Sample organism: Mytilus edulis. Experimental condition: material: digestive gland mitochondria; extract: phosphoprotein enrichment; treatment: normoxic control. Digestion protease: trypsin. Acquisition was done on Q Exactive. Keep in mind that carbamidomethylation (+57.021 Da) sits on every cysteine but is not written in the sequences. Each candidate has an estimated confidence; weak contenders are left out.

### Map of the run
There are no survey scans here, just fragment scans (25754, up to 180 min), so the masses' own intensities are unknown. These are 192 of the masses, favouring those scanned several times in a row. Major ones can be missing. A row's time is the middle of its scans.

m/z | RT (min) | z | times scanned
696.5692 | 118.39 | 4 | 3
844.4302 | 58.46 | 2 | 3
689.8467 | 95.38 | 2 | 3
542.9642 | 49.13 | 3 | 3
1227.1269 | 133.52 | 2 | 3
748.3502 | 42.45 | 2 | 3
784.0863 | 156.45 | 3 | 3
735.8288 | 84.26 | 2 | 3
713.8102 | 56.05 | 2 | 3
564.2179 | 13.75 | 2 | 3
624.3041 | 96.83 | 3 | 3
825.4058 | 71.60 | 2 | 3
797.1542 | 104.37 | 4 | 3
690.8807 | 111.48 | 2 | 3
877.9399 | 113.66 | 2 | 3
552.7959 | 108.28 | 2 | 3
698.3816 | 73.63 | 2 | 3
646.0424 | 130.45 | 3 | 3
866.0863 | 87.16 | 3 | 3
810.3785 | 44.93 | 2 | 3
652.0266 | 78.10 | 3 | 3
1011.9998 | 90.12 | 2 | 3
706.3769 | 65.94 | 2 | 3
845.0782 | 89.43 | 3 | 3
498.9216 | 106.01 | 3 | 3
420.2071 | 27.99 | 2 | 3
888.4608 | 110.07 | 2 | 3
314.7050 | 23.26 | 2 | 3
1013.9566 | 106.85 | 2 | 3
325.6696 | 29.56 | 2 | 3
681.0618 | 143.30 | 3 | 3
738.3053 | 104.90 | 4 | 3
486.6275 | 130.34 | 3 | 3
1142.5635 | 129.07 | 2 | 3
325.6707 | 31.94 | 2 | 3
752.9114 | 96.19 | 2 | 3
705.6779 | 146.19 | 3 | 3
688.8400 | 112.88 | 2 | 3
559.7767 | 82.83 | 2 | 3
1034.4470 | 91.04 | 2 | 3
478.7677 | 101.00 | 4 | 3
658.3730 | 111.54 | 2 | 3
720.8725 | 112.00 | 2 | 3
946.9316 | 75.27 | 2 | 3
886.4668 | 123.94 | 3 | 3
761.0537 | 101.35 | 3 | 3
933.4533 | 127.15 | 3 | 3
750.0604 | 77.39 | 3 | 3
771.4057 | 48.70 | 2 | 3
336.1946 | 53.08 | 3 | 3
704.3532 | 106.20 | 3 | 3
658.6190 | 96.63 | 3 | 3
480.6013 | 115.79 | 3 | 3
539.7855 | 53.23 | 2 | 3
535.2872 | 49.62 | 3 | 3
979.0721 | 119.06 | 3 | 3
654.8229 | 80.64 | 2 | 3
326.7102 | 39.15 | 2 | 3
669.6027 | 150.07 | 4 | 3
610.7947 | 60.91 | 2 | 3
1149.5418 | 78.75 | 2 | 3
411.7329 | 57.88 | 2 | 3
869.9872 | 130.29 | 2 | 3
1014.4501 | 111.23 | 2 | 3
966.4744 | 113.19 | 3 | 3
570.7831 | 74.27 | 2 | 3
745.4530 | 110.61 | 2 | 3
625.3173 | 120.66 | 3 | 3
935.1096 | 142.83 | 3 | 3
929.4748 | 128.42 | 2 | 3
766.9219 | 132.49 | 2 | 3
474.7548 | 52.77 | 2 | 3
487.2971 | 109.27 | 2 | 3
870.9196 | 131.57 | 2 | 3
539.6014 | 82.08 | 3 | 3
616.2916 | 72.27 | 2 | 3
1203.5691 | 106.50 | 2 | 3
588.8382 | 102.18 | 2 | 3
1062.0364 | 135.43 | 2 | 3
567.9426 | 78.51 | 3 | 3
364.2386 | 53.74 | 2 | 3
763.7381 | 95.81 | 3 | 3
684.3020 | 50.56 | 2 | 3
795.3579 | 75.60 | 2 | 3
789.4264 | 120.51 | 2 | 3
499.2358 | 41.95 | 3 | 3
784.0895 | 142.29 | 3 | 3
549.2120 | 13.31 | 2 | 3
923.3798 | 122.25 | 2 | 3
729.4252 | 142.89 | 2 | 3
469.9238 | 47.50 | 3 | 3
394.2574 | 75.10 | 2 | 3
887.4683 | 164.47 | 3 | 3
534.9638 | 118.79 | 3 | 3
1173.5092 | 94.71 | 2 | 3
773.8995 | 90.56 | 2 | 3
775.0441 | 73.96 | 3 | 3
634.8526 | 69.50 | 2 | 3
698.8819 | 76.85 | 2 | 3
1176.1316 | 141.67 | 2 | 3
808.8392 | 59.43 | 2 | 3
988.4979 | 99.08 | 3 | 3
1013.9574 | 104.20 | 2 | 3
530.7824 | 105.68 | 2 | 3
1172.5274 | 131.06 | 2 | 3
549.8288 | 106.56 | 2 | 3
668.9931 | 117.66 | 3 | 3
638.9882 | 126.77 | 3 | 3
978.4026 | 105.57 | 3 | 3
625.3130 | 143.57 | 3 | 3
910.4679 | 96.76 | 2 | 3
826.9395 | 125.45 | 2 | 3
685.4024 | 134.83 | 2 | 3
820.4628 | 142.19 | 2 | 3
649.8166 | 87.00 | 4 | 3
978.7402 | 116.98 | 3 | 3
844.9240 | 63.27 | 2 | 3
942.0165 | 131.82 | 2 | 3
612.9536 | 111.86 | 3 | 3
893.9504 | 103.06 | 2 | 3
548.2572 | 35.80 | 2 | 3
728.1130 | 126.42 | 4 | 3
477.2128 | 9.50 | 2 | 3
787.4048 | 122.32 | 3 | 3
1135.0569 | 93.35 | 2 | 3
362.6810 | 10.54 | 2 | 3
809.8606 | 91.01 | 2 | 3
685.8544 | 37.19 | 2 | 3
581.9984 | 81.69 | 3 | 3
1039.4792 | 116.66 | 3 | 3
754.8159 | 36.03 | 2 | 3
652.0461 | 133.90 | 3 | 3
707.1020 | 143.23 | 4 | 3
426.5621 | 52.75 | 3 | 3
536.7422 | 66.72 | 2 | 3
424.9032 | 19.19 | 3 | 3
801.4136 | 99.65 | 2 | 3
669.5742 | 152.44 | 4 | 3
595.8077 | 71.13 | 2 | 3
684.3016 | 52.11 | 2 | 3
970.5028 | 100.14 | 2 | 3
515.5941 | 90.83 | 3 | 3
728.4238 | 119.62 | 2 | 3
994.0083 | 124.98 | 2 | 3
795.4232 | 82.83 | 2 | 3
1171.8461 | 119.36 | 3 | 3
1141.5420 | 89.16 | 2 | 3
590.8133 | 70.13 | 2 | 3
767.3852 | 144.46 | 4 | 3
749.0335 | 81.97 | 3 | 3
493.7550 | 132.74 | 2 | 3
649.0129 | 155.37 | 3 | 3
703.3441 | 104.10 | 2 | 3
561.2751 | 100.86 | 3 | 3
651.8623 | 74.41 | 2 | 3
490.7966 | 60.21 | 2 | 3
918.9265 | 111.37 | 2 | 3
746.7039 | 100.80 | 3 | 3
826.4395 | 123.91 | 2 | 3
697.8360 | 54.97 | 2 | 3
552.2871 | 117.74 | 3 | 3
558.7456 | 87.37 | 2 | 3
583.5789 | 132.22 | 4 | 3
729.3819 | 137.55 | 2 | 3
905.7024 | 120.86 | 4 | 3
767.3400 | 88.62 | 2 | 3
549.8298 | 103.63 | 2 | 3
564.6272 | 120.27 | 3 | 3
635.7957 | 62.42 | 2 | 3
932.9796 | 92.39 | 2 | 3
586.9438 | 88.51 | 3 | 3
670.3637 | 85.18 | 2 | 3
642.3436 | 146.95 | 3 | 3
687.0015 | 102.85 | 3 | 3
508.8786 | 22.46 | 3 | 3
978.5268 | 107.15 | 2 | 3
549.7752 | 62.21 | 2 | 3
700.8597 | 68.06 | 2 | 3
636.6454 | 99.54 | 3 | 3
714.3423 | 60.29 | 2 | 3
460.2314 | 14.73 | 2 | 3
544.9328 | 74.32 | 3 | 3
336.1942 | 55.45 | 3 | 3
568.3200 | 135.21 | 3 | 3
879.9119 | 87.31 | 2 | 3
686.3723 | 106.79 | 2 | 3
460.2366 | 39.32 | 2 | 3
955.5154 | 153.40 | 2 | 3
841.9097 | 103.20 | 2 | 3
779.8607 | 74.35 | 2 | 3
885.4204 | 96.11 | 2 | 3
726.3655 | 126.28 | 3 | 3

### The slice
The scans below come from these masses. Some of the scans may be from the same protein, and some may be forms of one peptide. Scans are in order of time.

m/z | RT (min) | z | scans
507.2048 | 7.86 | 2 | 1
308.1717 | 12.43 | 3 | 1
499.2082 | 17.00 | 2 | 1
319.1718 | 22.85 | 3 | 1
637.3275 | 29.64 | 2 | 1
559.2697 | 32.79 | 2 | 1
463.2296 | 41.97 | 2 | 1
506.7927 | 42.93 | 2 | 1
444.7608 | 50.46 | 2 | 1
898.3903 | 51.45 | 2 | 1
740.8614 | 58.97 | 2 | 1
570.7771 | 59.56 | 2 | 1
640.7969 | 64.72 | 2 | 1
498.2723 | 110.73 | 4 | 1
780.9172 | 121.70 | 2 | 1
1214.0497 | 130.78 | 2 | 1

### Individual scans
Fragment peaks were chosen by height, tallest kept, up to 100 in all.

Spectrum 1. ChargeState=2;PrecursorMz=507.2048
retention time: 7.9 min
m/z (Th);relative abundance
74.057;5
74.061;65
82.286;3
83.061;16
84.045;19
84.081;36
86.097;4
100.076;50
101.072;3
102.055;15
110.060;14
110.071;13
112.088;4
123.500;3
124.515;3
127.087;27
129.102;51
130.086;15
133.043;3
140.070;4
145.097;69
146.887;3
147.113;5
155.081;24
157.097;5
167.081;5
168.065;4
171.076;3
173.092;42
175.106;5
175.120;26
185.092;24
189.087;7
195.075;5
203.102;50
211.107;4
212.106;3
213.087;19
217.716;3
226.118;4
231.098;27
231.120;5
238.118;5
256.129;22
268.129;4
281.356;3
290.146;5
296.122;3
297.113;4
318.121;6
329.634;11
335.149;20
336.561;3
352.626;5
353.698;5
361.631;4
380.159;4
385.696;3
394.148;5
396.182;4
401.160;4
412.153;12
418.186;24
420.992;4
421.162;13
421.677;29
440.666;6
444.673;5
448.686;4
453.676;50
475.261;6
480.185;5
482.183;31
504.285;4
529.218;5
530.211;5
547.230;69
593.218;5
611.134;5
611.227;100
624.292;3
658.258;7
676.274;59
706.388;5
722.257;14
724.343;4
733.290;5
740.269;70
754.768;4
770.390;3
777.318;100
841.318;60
Annotation:
  175.120 y1+
  335.149 y2+
  482.183 y3+
  611.227 y4+
  740.269 y5+
  841.318 y6+
  421.162 y6++
  173.092 b2+
  318.121 y2-NH3+
  418.186 y3-CH4SO+
  547.230 y4-CH4SO+
  593.218 y4-H2O+
  297.113 y4-H2O++
  676.274 y5-CH4SO+
  722.257 y5-H2O+
  361.631 y5-H2O++
  777.318 y6-CH4SO+
  412.153 y6-H2O++
  155.081 b2-H2O+
  256.129 b3-H2O+
  145.097 a2+
  74.061 imm T
  84.045 imm E-H2O
  102.055 imm E
  112.088 imm R-NH3
  133.043 imm C(cam)
Best hit: ATTEEM(+15.99)CR
Posterior probability: 0.99
From: Eukaryotic translation initiation factor 3 subunit C (MEDL_54866, A0A8S3UG68)

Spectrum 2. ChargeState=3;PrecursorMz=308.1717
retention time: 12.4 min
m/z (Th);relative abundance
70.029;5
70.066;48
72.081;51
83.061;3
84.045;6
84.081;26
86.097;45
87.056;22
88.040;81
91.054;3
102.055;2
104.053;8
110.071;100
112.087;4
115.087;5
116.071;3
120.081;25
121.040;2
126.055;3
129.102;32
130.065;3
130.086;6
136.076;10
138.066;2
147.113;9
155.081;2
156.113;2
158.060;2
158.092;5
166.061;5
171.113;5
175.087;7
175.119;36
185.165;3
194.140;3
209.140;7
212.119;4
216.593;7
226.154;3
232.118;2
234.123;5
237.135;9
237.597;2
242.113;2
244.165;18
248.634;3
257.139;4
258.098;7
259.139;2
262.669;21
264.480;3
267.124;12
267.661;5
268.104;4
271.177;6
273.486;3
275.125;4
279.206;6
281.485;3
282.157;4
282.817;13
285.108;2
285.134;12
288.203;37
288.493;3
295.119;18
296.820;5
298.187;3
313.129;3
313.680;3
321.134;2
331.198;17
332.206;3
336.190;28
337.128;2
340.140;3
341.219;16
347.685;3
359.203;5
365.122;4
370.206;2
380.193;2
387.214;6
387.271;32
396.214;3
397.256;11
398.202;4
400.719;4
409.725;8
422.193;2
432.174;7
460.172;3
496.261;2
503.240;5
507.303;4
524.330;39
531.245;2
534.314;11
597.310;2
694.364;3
Annotation:
  175.119 y1+
  288.203 y2+
  387.271 y3+
  194.140 y3++
  524.330 y4+
  262.669 y4++
  331.198 y5++
  158.092 y1-NH3+
  271.177 y2-NH3+
  507.303 y4-NH3+
  87.056 a1+
  234.123 a2+
  209.140 internal HV-CO
  237.135 internal HV
  257.139 internal FH-CO
  275.125 internal HH
  285.134 internal FH
  422.193 internal FHH
  72.081 imm V
  86.097 imm L/I
  110.071 imm H
  112.087 imm R-NH3
  120.081 imm F
Best hit: NFHHVLR
Posterior probability: 0.99
From: Eukaryotic translation initiation factor 3 subunit C (MEDL_54866, A0A8S3UG68)

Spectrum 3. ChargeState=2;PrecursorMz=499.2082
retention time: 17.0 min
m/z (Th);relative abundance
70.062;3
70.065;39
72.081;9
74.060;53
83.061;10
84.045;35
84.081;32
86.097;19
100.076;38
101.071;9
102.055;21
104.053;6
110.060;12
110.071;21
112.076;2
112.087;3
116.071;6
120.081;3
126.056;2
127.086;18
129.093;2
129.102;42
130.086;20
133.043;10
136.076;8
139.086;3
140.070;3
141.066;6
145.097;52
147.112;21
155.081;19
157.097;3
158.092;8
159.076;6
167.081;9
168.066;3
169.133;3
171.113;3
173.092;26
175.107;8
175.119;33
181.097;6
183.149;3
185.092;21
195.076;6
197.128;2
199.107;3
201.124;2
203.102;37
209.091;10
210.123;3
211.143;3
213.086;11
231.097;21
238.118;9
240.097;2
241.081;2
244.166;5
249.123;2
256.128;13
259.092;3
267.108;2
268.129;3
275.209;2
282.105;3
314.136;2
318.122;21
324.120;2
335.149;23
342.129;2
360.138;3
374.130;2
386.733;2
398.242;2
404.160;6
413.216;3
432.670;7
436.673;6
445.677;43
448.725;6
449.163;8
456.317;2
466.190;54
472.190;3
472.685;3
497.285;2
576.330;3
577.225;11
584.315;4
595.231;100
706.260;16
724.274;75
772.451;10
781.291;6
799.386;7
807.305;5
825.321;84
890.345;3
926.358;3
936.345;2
Compared with scan 1, this peptide measures about 15.99 Da lighter. Shared peaks include scan 1's b2+, y1+ and y2+. Moved by the same mass: scan 1's y3+ to 466.190, y4+ to 595.231, y5+ to 724.274, y6+ to 825.321.
Annotation:
  175.119 y1+
  335.149 y2+
  466.190 y3+
  595.231 y4+
  724.274 y5+
  825.321 y6+
  173.092 b2+
  158.092 y1-NH3+
  318.122 y2-NH3+
  449.163 y3-NH3+
  577.225 y4-H2O+
  706.260 y5-H2O+
  807.305 y6-H2O+
  404.160 y6-H2O++
  155.081 b2-H2O+
  256.128 b3-H2O+
  145.097 a2+
  175.107 internal TT-CO
  185.092 internal TT-H2O
  203.102 internal TT
  213.086 internal TE-H2O
  231.097 internal TE
  241.081 internal EE-H2O
  259.092 internal EE
  342.129 internal TEE-H2O
  360.138 internal TEE
  74.060 imm T
  84.045 imm E-H2O
  102.055 imm E
  104.053 imm M
  112.087 imm R-NH3
  133.043 imm C(cam)
Best hit: ATTEEMCR
Posterior probability: 0.99
From: Eukaryotic translation initiation factor 3 subunit C (MEDL_54866, A0A8S3UG68)

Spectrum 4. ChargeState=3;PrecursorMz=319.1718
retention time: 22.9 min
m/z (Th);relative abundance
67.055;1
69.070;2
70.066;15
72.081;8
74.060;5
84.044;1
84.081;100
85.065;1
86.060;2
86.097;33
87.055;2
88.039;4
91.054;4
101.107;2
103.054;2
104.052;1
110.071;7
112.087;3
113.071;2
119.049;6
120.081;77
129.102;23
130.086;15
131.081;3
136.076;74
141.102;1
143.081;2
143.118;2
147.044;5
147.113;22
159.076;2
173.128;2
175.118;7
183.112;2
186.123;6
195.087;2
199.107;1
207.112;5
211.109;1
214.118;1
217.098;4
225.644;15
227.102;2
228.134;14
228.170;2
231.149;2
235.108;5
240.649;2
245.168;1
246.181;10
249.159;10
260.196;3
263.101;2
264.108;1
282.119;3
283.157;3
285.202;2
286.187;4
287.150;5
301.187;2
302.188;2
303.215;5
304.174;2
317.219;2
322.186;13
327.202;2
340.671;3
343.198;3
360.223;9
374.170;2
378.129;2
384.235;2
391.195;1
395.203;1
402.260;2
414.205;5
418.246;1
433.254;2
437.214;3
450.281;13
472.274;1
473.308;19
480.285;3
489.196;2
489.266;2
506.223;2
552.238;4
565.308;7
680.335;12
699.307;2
Annotation:
  147.113 y1+
  74.060 y1++
  303.215 y2+
  450.281 y3+
  225.644 y3++
  565.308 y4+
  283.157 y4++
  680.335 y5+
  340.671 y5++
  414.205 y6++
  391.195 b3+
  506.223 b4+
  129.102 y1-H2O+
  130.086 y1-NH3+
  285.202 y2-H2O+
  286.187 y2-NH3+
  433.254 y3-NH3+
  374.170 b3-NH3+
  489.196 b4-NH3+
  101.107 a1+
  378.129 internal FDD
  84.081 imm K-NH3
  88.039 imm D
  112.087 imm R-NH3
  120.081 imm F
Best hit: KFDDFRK
Posterior probability: 0.99
From: SPTA (MEDL_68691, A0A8S3VPY6)

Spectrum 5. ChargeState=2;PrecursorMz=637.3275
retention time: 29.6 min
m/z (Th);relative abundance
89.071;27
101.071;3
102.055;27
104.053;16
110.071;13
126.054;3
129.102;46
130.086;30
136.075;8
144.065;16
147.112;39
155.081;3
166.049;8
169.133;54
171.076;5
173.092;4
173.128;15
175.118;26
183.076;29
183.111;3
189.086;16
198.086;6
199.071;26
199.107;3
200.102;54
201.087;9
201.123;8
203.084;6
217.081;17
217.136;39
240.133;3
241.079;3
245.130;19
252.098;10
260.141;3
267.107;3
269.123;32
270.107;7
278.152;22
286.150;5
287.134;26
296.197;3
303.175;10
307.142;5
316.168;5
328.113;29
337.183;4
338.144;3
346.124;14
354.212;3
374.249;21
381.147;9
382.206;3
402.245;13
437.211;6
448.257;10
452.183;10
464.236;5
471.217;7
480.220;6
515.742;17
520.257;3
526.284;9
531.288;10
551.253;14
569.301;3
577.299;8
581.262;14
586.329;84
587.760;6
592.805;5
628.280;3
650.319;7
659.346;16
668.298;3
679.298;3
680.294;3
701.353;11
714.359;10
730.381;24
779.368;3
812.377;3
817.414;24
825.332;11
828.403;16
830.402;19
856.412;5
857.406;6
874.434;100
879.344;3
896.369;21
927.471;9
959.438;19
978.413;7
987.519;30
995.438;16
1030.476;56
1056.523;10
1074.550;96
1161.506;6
Annotation:
  175.118 y1+
  303.175 y2+
  402.245 y3+
  531.288 y4+
  659.346 y5+
  730.381 y6+
  817.414 y7+
  874.434 y8+
  987.519 y9+
  1074.550 y10+
  200.102 b2+
  287.134 b3+
  286.150 y2-NH3+
  857.406 y8-NH3+
  592.805 y11-H2O++
  183.076 b2-NH3+
  269.123 b3-H2O+
  270.107 b3-NH3+
  382.206 b4-H2O+
  101.071 imm Q
  102.055 imm E
Best hit: AQSLGSAQEVQR
Posterior probability: 0.99
From: SPTA (MEDL_68691, A0A8S3VPY6)
Likely interfering peptide: DTEVNHEAVMK, 2+, precursor 636.80. Ions: y1+ 147.112, b2+ 217.081, y2+ 278.152, b3+ 346.124, y4+ 448.257, y5+ 577.299, y6+ 714.359, b7+ 825.332, y7+ 828.403, b8+ 896.369, y8+ 927.471, b9+ 995.438

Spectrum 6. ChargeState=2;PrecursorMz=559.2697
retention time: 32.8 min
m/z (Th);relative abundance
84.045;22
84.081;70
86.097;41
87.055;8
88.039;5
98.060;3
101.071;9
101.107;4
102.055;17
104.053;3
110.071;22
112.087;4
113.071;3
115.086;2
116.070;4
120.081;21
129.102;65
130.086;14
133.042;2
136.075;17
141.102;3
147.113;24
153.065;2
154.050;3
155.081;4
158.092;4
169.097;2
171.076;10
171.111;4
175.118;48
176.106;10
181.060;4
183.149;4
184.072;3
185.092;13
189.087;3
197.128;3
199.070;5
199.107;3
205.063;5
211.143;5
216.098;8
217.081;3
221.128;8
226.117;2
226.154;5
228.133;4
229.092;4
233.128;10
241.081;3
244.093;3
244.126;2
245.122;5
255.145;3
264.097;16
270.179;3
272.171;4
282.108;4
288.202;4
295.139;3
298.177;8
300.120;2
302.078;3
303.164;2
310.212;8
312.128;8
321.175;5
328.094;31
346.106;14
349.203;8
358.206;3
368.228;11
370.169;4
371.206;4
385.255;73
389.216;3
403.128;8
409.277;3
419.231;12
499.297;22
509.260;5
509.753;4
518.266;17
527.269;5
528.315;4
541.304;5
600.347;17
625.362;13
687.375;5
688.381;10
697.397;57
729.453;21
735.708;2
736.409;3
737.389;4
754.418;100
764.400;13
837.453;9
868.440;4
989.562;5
Annotation:
  175.118 y1+
  288.202 y2+
  385.255 y3+
  499.297 y4+
  600.347 y5+
  697.397 y6+
  349.203 y6++
  754.418 y7+
  217.081 b2+
  158.092 y1-NH3+
  368.228 y3-NH3+
  736.409 y7-H2O+
  737.389 y7-NH3+
  837.453 y8-CH4SO+
  199.070 b2-H2O+
  300.120 b3-CH4SO+
  346.106 b3-H2O+
  403.128 b4-H2O+
  102.055 a1+
  189.087 a2+
  527.269 precursor-CH4SO++
  370.169 internal GPTN
  84.045 imm E-H2O
  86.097 imm L/I
  87.055 imm N
  104.053 imm M
  112.087 imm R-NH3
Best hit: ESM(+15.99)GPTNPIR
Posterior probability: 0.99
From: YWHAB_Q_Z (MEDL_42396, A0A8S3TET0)

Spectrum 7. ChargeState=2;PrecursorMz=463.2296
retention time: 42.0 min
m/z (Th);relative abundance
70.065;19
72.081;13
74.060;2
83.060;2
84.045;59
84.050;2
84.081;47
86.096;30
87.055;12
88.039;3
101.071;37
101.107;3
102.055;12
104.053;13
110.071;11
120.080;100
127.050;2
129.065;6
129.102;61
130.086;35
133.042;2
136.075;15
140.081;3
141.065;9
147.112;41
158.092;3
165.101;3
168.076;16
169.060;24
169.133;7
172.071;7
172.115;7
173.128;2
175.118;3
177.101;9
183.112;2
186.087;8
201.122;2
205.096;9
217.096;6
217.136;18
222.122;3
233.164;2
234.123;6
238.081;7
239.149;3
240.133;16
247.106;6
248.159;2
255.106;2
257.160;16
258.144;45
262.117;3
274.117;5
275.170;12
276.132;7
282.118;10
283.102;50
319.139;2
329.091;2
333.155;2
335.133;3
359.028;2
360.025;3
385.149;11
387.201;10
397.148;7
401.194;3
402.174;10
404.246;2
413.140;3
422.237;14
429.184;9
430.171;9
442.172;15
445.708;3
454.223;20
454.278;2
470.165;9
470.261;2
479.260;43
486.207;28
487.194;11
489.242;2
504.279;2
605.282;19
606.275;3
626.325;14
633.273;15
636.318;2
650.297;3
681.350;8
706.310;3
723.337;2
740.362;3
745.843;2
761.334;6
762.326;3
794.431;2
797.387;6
Annotation:
  147.112 y1+
  275.170 y2+
  422.237 y3+
  479.260 y4+
  240.133 y4++
  626.325 y5+
  740.362 y6+
  797.387 y7+
  186.087 b2+
  129.102 y1-H2O+
  130.086 y1-NH3+
  257.160 y2-H2O+
  258.144 y2-NH3+
  723.337 y6-NH3+
  168.076 b2-H2O+
  169.060 b2-NH3+
  282.118 b3-H2O+
  283.102 b3-NH3+
  429.184 b4-H2O+
  430.171 b4-NH3+
  486.207 b5-H2O+
  487.194 b5-NH3+
  633.273 b6-H2O+
  761.334 b7-H2O+
  762.326 b7-NH3+
  101.071 a1+
  158.092 a2+
  454.223 precursor-H2O++
  172.071 internal GN
  177.101 internal FG-CO
  205.096 internal FG
  234.123 internal NF-CO
  262.117 internal NF
  276.132 internal FQ
  319.139 internal GNF
  333.155 internal GFQ
  84.045 imm Q-NH3
  84.081 imm K-NH3
  87.055 imm N
  101.107 imm K
  120.080 imm F
Best hit: QGNFGFQK
Posterior probability: 0.99
From: Eukaryotic translation initiation factor 3 subunit C (MEDL_54866, A0A8S3UG68)

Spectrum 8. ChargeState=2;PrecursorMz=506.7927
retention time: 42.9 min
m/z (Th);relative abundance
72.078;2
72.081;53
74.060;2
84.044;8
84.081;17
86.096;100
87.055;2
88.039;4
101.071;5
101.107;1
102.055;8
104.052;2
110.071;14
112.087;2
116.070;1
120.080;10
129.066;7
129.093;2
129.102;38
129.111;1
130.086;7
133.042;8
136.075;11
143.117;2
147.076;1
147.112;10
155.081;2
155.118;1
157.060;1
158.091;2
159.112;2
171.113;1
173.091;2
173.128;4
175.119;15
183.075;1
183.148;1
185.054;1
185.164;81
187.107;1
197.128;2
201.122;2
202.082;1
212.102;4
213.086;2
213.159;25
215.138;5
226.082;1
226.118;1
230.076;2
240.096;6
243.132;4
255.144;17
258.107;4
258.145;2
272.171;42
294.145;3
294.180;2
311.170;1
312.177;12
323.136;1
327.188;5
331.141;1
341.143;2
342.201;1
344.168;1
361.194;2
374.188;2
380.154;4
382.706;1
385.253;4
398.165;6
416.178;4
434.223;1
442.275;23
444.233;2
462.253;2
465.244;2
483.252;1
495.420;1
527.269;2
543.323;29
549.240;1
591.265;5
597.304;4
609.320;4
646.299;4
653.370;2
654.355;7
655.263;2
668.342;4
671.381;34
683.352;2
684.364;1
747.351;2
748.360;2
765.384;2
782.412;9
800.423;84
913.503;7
Annotation:
  175.119 y1+
  272.171 y2+
  385.253 y3+
  442.275 y4+
  543.323 y5+
  671.381 y6+
  800.423 y7+
  913.503 y8+
  213.159 b2+
  342.201 b3+
  158.091 y1-NH3+
  255.144 y2-NH3+
  653.370 y6-H2O+
  654.355 y6-NH3+
  327.188 y6-H2O++
  782.412 y7-H2O+
  185.164 a2+
  143.117 internal GI-CO
  171.113 internal GI
  215.138 internal IE-CO
  240.096 internal EQ-H2O
  243.132 internal IE
  258.107 internal EQ
  416.178 internal EQTG
  72.081 imm V
  74.060 imm T
  84.044 imm E-H2O
  86.096 imm L/I
  101.071 imm Q
  102.055 imm E
  112.087 imm R-NH3
  129.111 imm R
Best hit: VIEQTGIPR
Posterior probability: 0.99
From: Eukaryotic translation initiation factor 3 subunit C (MEDL_54866, A0A8S3UG68)

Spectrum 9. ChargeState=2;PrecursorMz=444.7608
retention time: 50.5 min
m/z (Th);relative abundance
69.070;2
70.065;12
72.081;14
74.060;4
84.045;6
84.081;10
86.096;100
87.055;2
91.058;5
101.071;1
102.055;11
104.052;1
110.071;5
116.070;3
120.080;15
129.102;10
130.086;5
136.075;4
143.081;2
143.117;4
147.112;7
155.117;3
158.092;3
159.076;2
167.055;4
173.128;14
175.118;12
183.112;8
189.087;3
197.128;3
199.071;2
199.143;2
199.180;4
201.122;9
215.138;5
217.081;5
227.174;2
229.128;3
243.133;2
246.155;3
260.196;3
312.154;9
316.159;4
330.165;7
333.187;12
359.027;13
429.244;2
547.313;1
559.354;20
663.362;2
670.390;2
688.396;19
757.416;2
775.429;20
Annotation:
  175.118 y1+
  246.155 y2+
  333.187 y3+
  559.354 y5+
  688.396 y6+
  775.429 y7+
  201.122 b2+
  330.165 b3+
  158.092 y1-NH3+
  229.128 y2-NH3+
  316.159 y3-NH3+
  429.244 y4-NH3+
  670.390 y6-H2O+
  757.416 y7-H2O+
  183.112 b2-H2O+
  312.154 b3-H2O+
  173.128 a2+
  159.076 internal SA
  189.087 internal SE-CO
  199.071 internal SE-H2O
  199.180 internal II-CO
  215.138 internal EI-CO
  217.081 internal SE
  227.174 internal II
  243.133 internal EI
  84.045 imm E-H2O
  86.096 imm L/I
  102.055 imm E
Best hit: LSEIISAR
Posterior probability: 0.99
From: Eukaryotic translation initiation factor 3 subunit C (MEDL_54866, A0A8S3UG68)

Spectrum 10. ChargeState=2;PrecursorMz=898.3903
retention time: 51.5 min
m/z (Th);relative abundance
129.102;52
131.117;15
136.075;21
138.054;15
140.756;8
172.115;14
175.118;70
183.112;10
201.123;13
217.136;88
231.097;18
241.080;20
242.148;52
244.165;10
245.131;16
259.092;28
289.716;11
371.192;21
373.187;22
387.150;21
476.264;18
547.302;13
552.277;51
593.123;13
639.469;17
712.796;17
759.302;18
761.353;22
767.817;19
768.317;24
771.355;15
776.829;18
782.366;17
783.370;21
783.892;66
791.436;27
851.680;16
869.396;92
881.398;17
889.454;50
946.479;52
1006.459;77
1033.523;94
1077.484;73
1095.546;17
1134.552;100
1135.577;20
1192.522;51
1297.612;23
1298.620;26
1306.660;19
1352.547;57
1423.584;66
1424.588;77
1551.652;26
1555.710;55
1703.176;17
Annotation:
  175.118 y1+
  552.277 y4+
  782.366 y6+
  869.396 y7+
  1006.459 y8+
  1077.484 y9+
  1192.522 y10+
  1352.547 y11+
  1423.584 y12+
  1551.652 y13+
  245.131 b2+
  373.187 b3+
  767.817 y13-NH3++
  217.136 a2+
  136.075 imm Y
  768.317 y13-NH3++ isotope
  1424.588 y12+ isotope
Best hit: MLQACDAHSTEYVDR
Posterior probability: 0.99
From: Eukaryotic translation initiation factor 3 subunit C (MEDL_54866, A0A8S3UG68)

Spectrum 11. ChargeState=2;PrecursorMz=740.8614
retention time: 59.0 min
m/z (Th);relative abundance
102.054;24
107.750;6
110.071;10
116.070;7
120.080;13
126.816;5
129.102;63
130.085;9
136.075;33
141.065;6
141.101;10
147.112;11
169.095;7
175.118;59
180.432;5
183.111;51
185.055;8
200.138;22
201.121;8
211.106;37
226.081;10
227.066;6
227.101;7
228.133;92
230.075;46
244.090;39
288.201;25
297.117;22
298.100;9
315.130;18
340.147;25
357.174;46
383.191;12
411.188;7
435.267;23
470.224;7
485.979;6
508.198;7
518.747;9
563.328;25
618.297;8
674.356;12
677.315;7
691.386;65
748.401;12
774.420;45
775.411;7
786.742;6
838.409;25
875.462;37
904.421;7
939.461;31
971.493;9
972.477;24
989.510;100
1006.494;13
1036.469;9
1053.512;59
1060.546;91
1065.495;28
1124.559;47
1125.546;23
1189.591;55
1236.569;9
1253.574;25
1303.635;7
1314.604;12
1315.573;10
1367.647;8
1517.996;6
Annotation:
  175.118 y1+
  288.201 y2+
  435.267 y3+
  563.328 y4+
  691.386 y5+
  838.409 y6+
  939.461 y7+
  1053.512 y8+
  1124.559 y9+
  1253.574 y10+
  1367.647 y11+
  228.133 b2+
  357.174 b3+
  674.356 y5-NH3+
  774.420 y6-CH4SO+
  875.462 y7-CH4SO+
  989.510 y8-CH4SO+
  1036.469 y8-NH3+
  518.747 y8-NH3++
  1060.546 y9-CH4SO+
  1189.591 y10-CH4SO+
  1236.569 y10-NH3+
  618.297 y10-H2O++
  1303.635 y11-CH4SO+
  211.106 b2-NH3+
  340.147 b3-NH3+
  411.188 b4-NH3+
  200.138 a2+
  226.081 internal NE-H2O
  244.090 internal NE
  297.117 internal NEA-H2O
  315.130 internal NEA
  102.054 imm E
  120.080 imm F
Best hit: LNEANTM(+15.99)QQFLR
Posterior probability: 0.99
From: SPTA (MEDL_68691, A0A8S3VPY6)

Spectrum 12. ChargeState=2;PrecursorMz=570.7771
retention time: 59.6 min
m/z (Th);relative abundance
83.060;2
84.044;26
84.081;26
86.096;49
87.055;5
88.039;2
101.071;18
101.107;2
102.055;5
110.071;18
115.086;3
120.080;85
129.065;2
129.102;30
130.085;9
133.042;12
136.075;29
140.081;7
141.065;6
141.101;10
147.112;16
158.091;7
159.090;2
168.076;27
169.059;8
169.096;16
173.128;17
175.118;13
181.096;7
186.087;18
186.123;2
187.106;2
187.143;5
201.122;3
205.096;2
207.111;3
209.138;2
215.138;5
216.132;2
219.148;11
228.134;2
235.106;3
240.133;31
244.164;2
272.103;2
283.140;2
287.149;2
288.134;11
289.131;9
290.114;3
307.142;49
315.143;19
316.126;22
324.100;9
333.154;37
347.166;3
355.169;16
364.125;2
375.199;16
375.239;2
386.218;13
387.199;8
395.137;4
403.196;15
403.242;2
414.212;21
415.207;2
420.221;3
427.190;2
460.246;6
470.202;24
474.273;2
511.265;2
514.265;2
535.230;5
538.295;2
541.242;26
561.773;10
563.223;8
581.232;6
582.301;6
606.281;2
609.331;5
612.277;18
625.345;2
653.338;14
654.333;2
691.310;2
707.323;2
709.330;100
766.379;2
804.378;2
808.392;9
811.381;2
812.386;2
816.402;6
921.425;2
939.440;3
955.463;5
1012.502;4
Annotation:
  147.112 y1+
  307.142 y2+
  470.202 y3+
  541.242 y4+
  612.277 y5+
  709.330 y6+
  355.169 y6++
  808.392 y7+
  955.463 y8+
  186.087 b2+
  333.154 b3+
  129.102 y1-H2O+
  130.085 y1-NH3+
  289.131 y2-H2O+
  290.114 y2-NH3+
  168.076 b2-H2O+
  169.059 b2-NH3+
  315.143 b3-H2O+
  316.126 b3-NH3+
  414.212 b4-H2O+
  511.265 b5-H2O+
  582.301 b6-H2O+
  653.338 b7-H2O+
  816.402 b8-H2O+
  101.071 a1+
  158.091 a2+
  561.773 precursor-H2O++
  141.101 internal PA-CO
  169.096 internal PA
  205.096 internal GF
  207.111 internal AY-CO
  235.106 internal AY
  240.133 internal PAA
  324.100 internal YC
  395.137 internal AYC
  403.196 internal PAAY
  563.223 internal PAAYC
  84.044 imm Q-NH3
  84.081 imm K-NH3
  101.107 imm K
  120.080 imm F
  133.042 imm C(cam)
  136.075 imm Y
Best hit: QGFVPAAYCK
Posterior probability: 0.99
From: SPTA (MEDL_68691, A0A8S3VPY6)

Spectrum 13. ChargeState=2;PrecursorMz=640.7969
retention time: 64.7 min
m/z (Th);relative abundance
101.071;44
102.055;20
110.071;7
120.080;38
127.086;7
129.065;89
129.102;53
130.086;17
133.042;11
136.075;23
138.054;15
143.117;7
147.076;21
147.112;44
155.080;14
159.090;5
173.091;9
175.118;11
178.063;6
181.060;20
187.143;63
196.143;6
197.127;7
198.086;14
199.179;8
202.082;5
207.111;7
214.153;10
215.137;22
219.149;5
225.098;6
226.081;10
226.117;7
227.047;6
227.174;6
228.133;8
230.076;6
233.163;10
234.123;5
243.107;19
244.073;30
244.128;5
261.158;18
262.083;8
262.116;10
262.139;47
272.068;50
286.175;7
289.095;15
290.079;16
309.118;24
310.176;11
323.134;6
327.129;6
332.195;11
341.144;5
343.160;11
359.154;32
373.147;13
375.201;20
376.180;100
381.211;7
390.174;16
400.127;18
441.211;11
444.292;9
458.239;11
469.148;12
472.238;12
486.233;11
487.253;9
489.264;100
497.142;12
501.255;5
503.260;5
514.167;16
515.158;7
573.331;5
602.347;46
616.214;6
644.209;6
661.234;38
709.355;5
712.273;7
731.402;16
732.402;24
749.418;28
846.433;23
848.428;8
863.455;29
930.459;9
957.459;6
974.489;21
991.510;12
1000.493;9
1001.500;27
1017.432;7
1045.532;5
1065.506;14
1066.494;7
Annotation:
  147.112 y1+
  262.139 y2+
  376.180 y3+
  489.264 y4+
  602.347 y5+
  749.418 y6+
  863.455 y7+
  991.510 y8+
  290.079 b2+
  129.102 y1-H2O+
  130.086 y1-NH3+
  244.128 y2-H2O+
  359.154 y3-NH3+
  472.238 y4-NH3+
  731.402 y6-H2O+
  846.433 y7-NH3+
  974.489 y8-NH3+
  487.253 y8-H2O++
  272.068 b2-H2O+
  400.127 b3-H2O+
  514.167 b4-H2O+
  515.158 b4-NH3+
  661.234 b5-H2O+
  102.055 a1+
  262.083 a2+
  199.179 internal II-CO
  202.082 internal ND-CO
  227.174 internal II
  228.133 internal IN
  230.076 internal ND
  233.163 internal FI-CO
  234.123 internal NF-CO
  243.107 internal QN
  261.158 internal FI
  262.116 internal NF
  289.095 internal CQ
  343.160 internal IND
  375.201 internal NFI
  390.174 internal QNF
  503.260 internal QNFI
  101.071 imm Q
  120.080 imm F
  133.042 imm C(cam)
Best hit: ECQNFIINDK
Posterior probability: 0.99
From: Eukaryotic translation initiation factor 3 subunit C (MEDL_54866, A0A8S3UG68)

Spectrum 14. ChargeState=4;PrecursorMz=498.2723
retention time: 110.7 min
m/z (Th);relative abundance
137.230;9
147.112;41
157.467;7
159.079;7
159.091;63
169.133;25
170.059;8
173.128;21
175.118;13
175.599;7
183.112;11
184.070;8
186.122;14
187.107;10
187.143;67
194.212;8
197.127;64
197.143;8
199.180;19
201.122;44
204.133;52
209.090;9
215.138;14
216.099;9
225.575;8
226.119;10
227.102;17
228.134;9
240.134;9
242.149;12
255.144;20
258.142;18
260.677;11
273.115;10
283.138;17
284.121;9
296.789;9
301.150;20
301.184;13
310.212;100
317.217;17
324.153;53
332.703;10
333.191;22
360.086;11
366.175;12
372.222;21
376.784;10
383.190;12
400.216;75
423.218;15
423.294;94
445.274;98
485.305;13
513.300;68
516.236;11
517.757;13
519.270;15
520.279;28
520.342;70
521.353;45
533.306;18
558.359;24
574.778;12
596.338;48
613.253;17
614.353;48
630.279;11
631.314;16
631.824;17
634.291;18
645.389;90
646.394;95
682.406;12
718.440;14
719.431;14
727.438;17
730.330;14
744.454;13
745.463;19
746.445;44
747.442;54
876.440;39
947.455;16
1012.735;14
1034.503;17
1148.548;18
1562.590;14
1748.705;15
Annotation:
  147.112 y1+
  333.191 y2+
  519.270 y3+
  634.291 y4+
  876.440 y6+
  947.455 y7+
  1034.503 y8+
  517.757 y8++
  1148.548 y9+
  574.778 y9++
  631.314 y10++
  186.122 b2+
  301.150 b3+
  400.216 b4+
  513.300 b5+
  614.353 b6+
  727.438 b7+
  283.138 b3-H2O+
  284.121 b3-NH3+
  383.190 b4-NH3+
  596.338 b6-H2O+
  372.222 a4+
  485.305 a5+
  159.091 imm W
  520.279 y3+ isotope
Best hit: KGDVLTLLNSANKDWWK as its M+2 isotope
Posterior probability: 0.99
From: SPTA (MEDL_68691, A0A8S3VPY6)

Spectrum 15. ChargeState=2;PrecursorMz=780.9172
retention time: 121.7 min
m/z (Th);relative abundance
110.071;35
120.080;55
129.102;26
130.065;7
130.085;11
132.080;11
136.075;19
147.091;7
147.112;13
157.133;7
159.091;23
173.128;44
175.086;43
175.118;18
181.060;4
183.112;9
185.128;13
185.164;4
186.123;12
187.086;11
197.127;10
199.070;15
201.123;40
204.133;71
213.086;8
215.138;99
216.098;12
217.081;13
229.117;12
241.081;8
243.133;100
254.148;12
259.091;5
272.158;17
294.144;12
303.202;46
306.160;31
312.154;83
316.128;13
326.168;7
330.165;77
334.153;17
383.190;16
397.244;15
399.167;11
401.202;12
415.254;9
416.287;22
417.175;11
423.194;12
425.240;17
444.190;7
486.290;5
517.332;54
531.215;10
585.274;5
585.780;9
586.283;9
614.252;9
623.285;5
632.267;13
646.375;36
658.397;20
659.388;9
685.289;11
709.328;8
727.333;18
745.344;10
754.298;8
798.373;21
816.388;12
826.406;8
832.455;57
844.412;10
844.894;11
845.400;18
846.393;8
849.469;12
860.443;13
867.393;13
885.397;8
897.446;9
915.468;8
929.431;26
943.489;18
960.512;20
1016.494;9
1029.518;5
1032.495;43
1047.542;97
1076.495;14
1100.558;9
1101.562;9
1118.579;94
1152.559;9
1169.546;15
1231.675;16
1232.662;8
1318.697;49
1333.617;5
Annotation:
  147.112 y1+
  204.133 y2+
  303.202 y3+
  416.287 y4+
  517.332 y5+
  646.375 y6+
  832.455 y7+
  960.512 y8+
  1047.542 y9+
  1118.579 y10+
  1231.675 y11+
  1318.697 y12+
  243.133 b2+
  330.165 b3+
  129.102 y1-H2O+
  130.085 y1-NH3+
  186.123 y2-H2O+
  943.489 y8-NH3+
  1101.562 y10-NH3+
  312.154 b3-H2O+
  425.240 b4-H2O+
  897.446 b8-H2O+
  215.138 a2+
  157.133 internal LA-CO
  173.128 internal SL-CO
  183.112 internal SL-H2O
  185.128 internal LA
  199.070 internal ES-H2O
  201.123 internal SL
  216.098 internal SQ
  217.081 internal ES
  254.148 internal SLA-H2O
  272.158 internal SLA
  316.128 internal WE
  399.167 internal WET-H2O
  401.202 internal ESLA
  417.175 internal WET
  531.215 internal SQWE
  159.091 imm W
Best hit: LESLASQWETLVGK
Posterior probability: 0.99
From: SPTA (MEDL_68691, A0A8S3VPY6)

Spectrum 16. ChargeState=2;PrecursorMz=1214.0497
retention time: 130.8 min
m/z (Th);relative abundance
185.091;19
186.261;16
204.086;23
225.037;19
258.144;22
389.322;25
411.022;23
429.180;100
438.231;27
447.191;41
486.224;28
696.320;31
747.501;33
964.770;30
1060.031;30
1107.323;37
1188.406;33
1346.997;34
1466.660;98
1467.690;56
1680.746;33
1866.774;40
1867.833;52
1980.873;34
Annotation:
  438.231 y3+
  696.320 y5+
  1466.660 y12+
  1680.746 y14+
  447.191 b4+
  258.144 y2-NH3+
  429.180 b4-H2O+
Best hit: EGIM(+15.99)IGEDVGEDLEQVEEYQK as its M+1 isotope
Posterior probability: 0.90
From: SPTA (MEDL_68691, A0A8S3VPY6)

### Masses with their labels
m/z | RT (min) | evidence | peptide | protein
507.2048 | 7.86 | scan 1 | ATTEEM(+15.99)CR | Eukaryotic translation initiation factor 3 subunit C (A0A8S3UG68)
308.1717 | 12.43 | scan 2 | NFHHVLR | Eukaryotic translation initiation factor 3 subunit C (A0A8S3UG68)
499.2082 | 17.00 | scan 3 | ATTEEMCR | Eukaryotic translation initiation factor 3 subunit C (A0A8S3UG68)
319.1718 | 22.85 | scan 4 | KFDDFRK | SPTA (A0A8S3VPY6)
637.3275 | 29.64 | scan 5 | AQSLGSAQEVQR | SPTA (A0A8S3VPY6)
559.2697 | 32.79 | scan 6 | ESM(+15.99)GPTNPIR | YWHAB_Q_Z (A0A8S3TET0)
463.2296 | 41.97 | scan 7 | QGNFGFQK | Eukaryotic translation initiation factor 3 subunit C (A0A8S3UG68)
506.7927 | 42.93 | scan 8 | VIEQTGIPR | Eukaryotic translation initiation factor 3 subunit C (A0A8S3UG68)
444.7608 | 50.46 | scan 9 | LSEIISAR | Eukaryotic translation initiation factor 3 subunit C (A0A8S3UG68)
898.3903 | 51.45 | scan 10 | MLQACDAHSTEYVDR | Eukaryotic translation initiation factor 3 subunit C (A0A8S3UG68)
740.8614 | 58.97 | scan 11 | LNEANTM(+15.99)QQFLR | SPTA (A0A8S3VPY6)
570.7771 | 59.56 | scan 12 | QGFVPAAYCK | SPTA (A0A8S3VPY6)
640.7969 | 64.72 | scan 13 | ECQNFIINDK | Eukaryotic translation initiation factor 3 subunit C (A0A8S3UG68)
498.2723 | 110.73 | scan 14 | KGDVLTLLNSANKDWWK as its M+2 isotope | SPTA (A0A8S3VPY6)
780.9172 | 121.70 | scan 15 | LESLASQWETLVGK | SPTA (A0A8S3VPY6)
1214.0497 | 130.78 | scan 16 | EGIM(+15.99)IGEDVGEDLEQVEEYQK as its M+1 isotope | SPTA (A0A8S3VPY6)

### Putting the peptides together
- Scans 1, 2, 3, 7, 8, 9, 10 and 13: 7 peptides of Eukaryotic translation initiation factor 3 subunit C (MEDL_54866, A0A8S3UG68). These scans cover residues 89-97, 288-295, 433-447, 469-476, 672-678, 710-719 and 837-844 of its 914 residues.
- Scans 4, 5, 11, 12, 14, 15 and 16: 7 peptides of SPTA (MEDL_68691, A0A8S3VPY6). These scans cover residues 1030-1046, 1053-1062, 1130-1157, 1210-1221, 1542-1555 and 1645-1656 of its 1793 residues.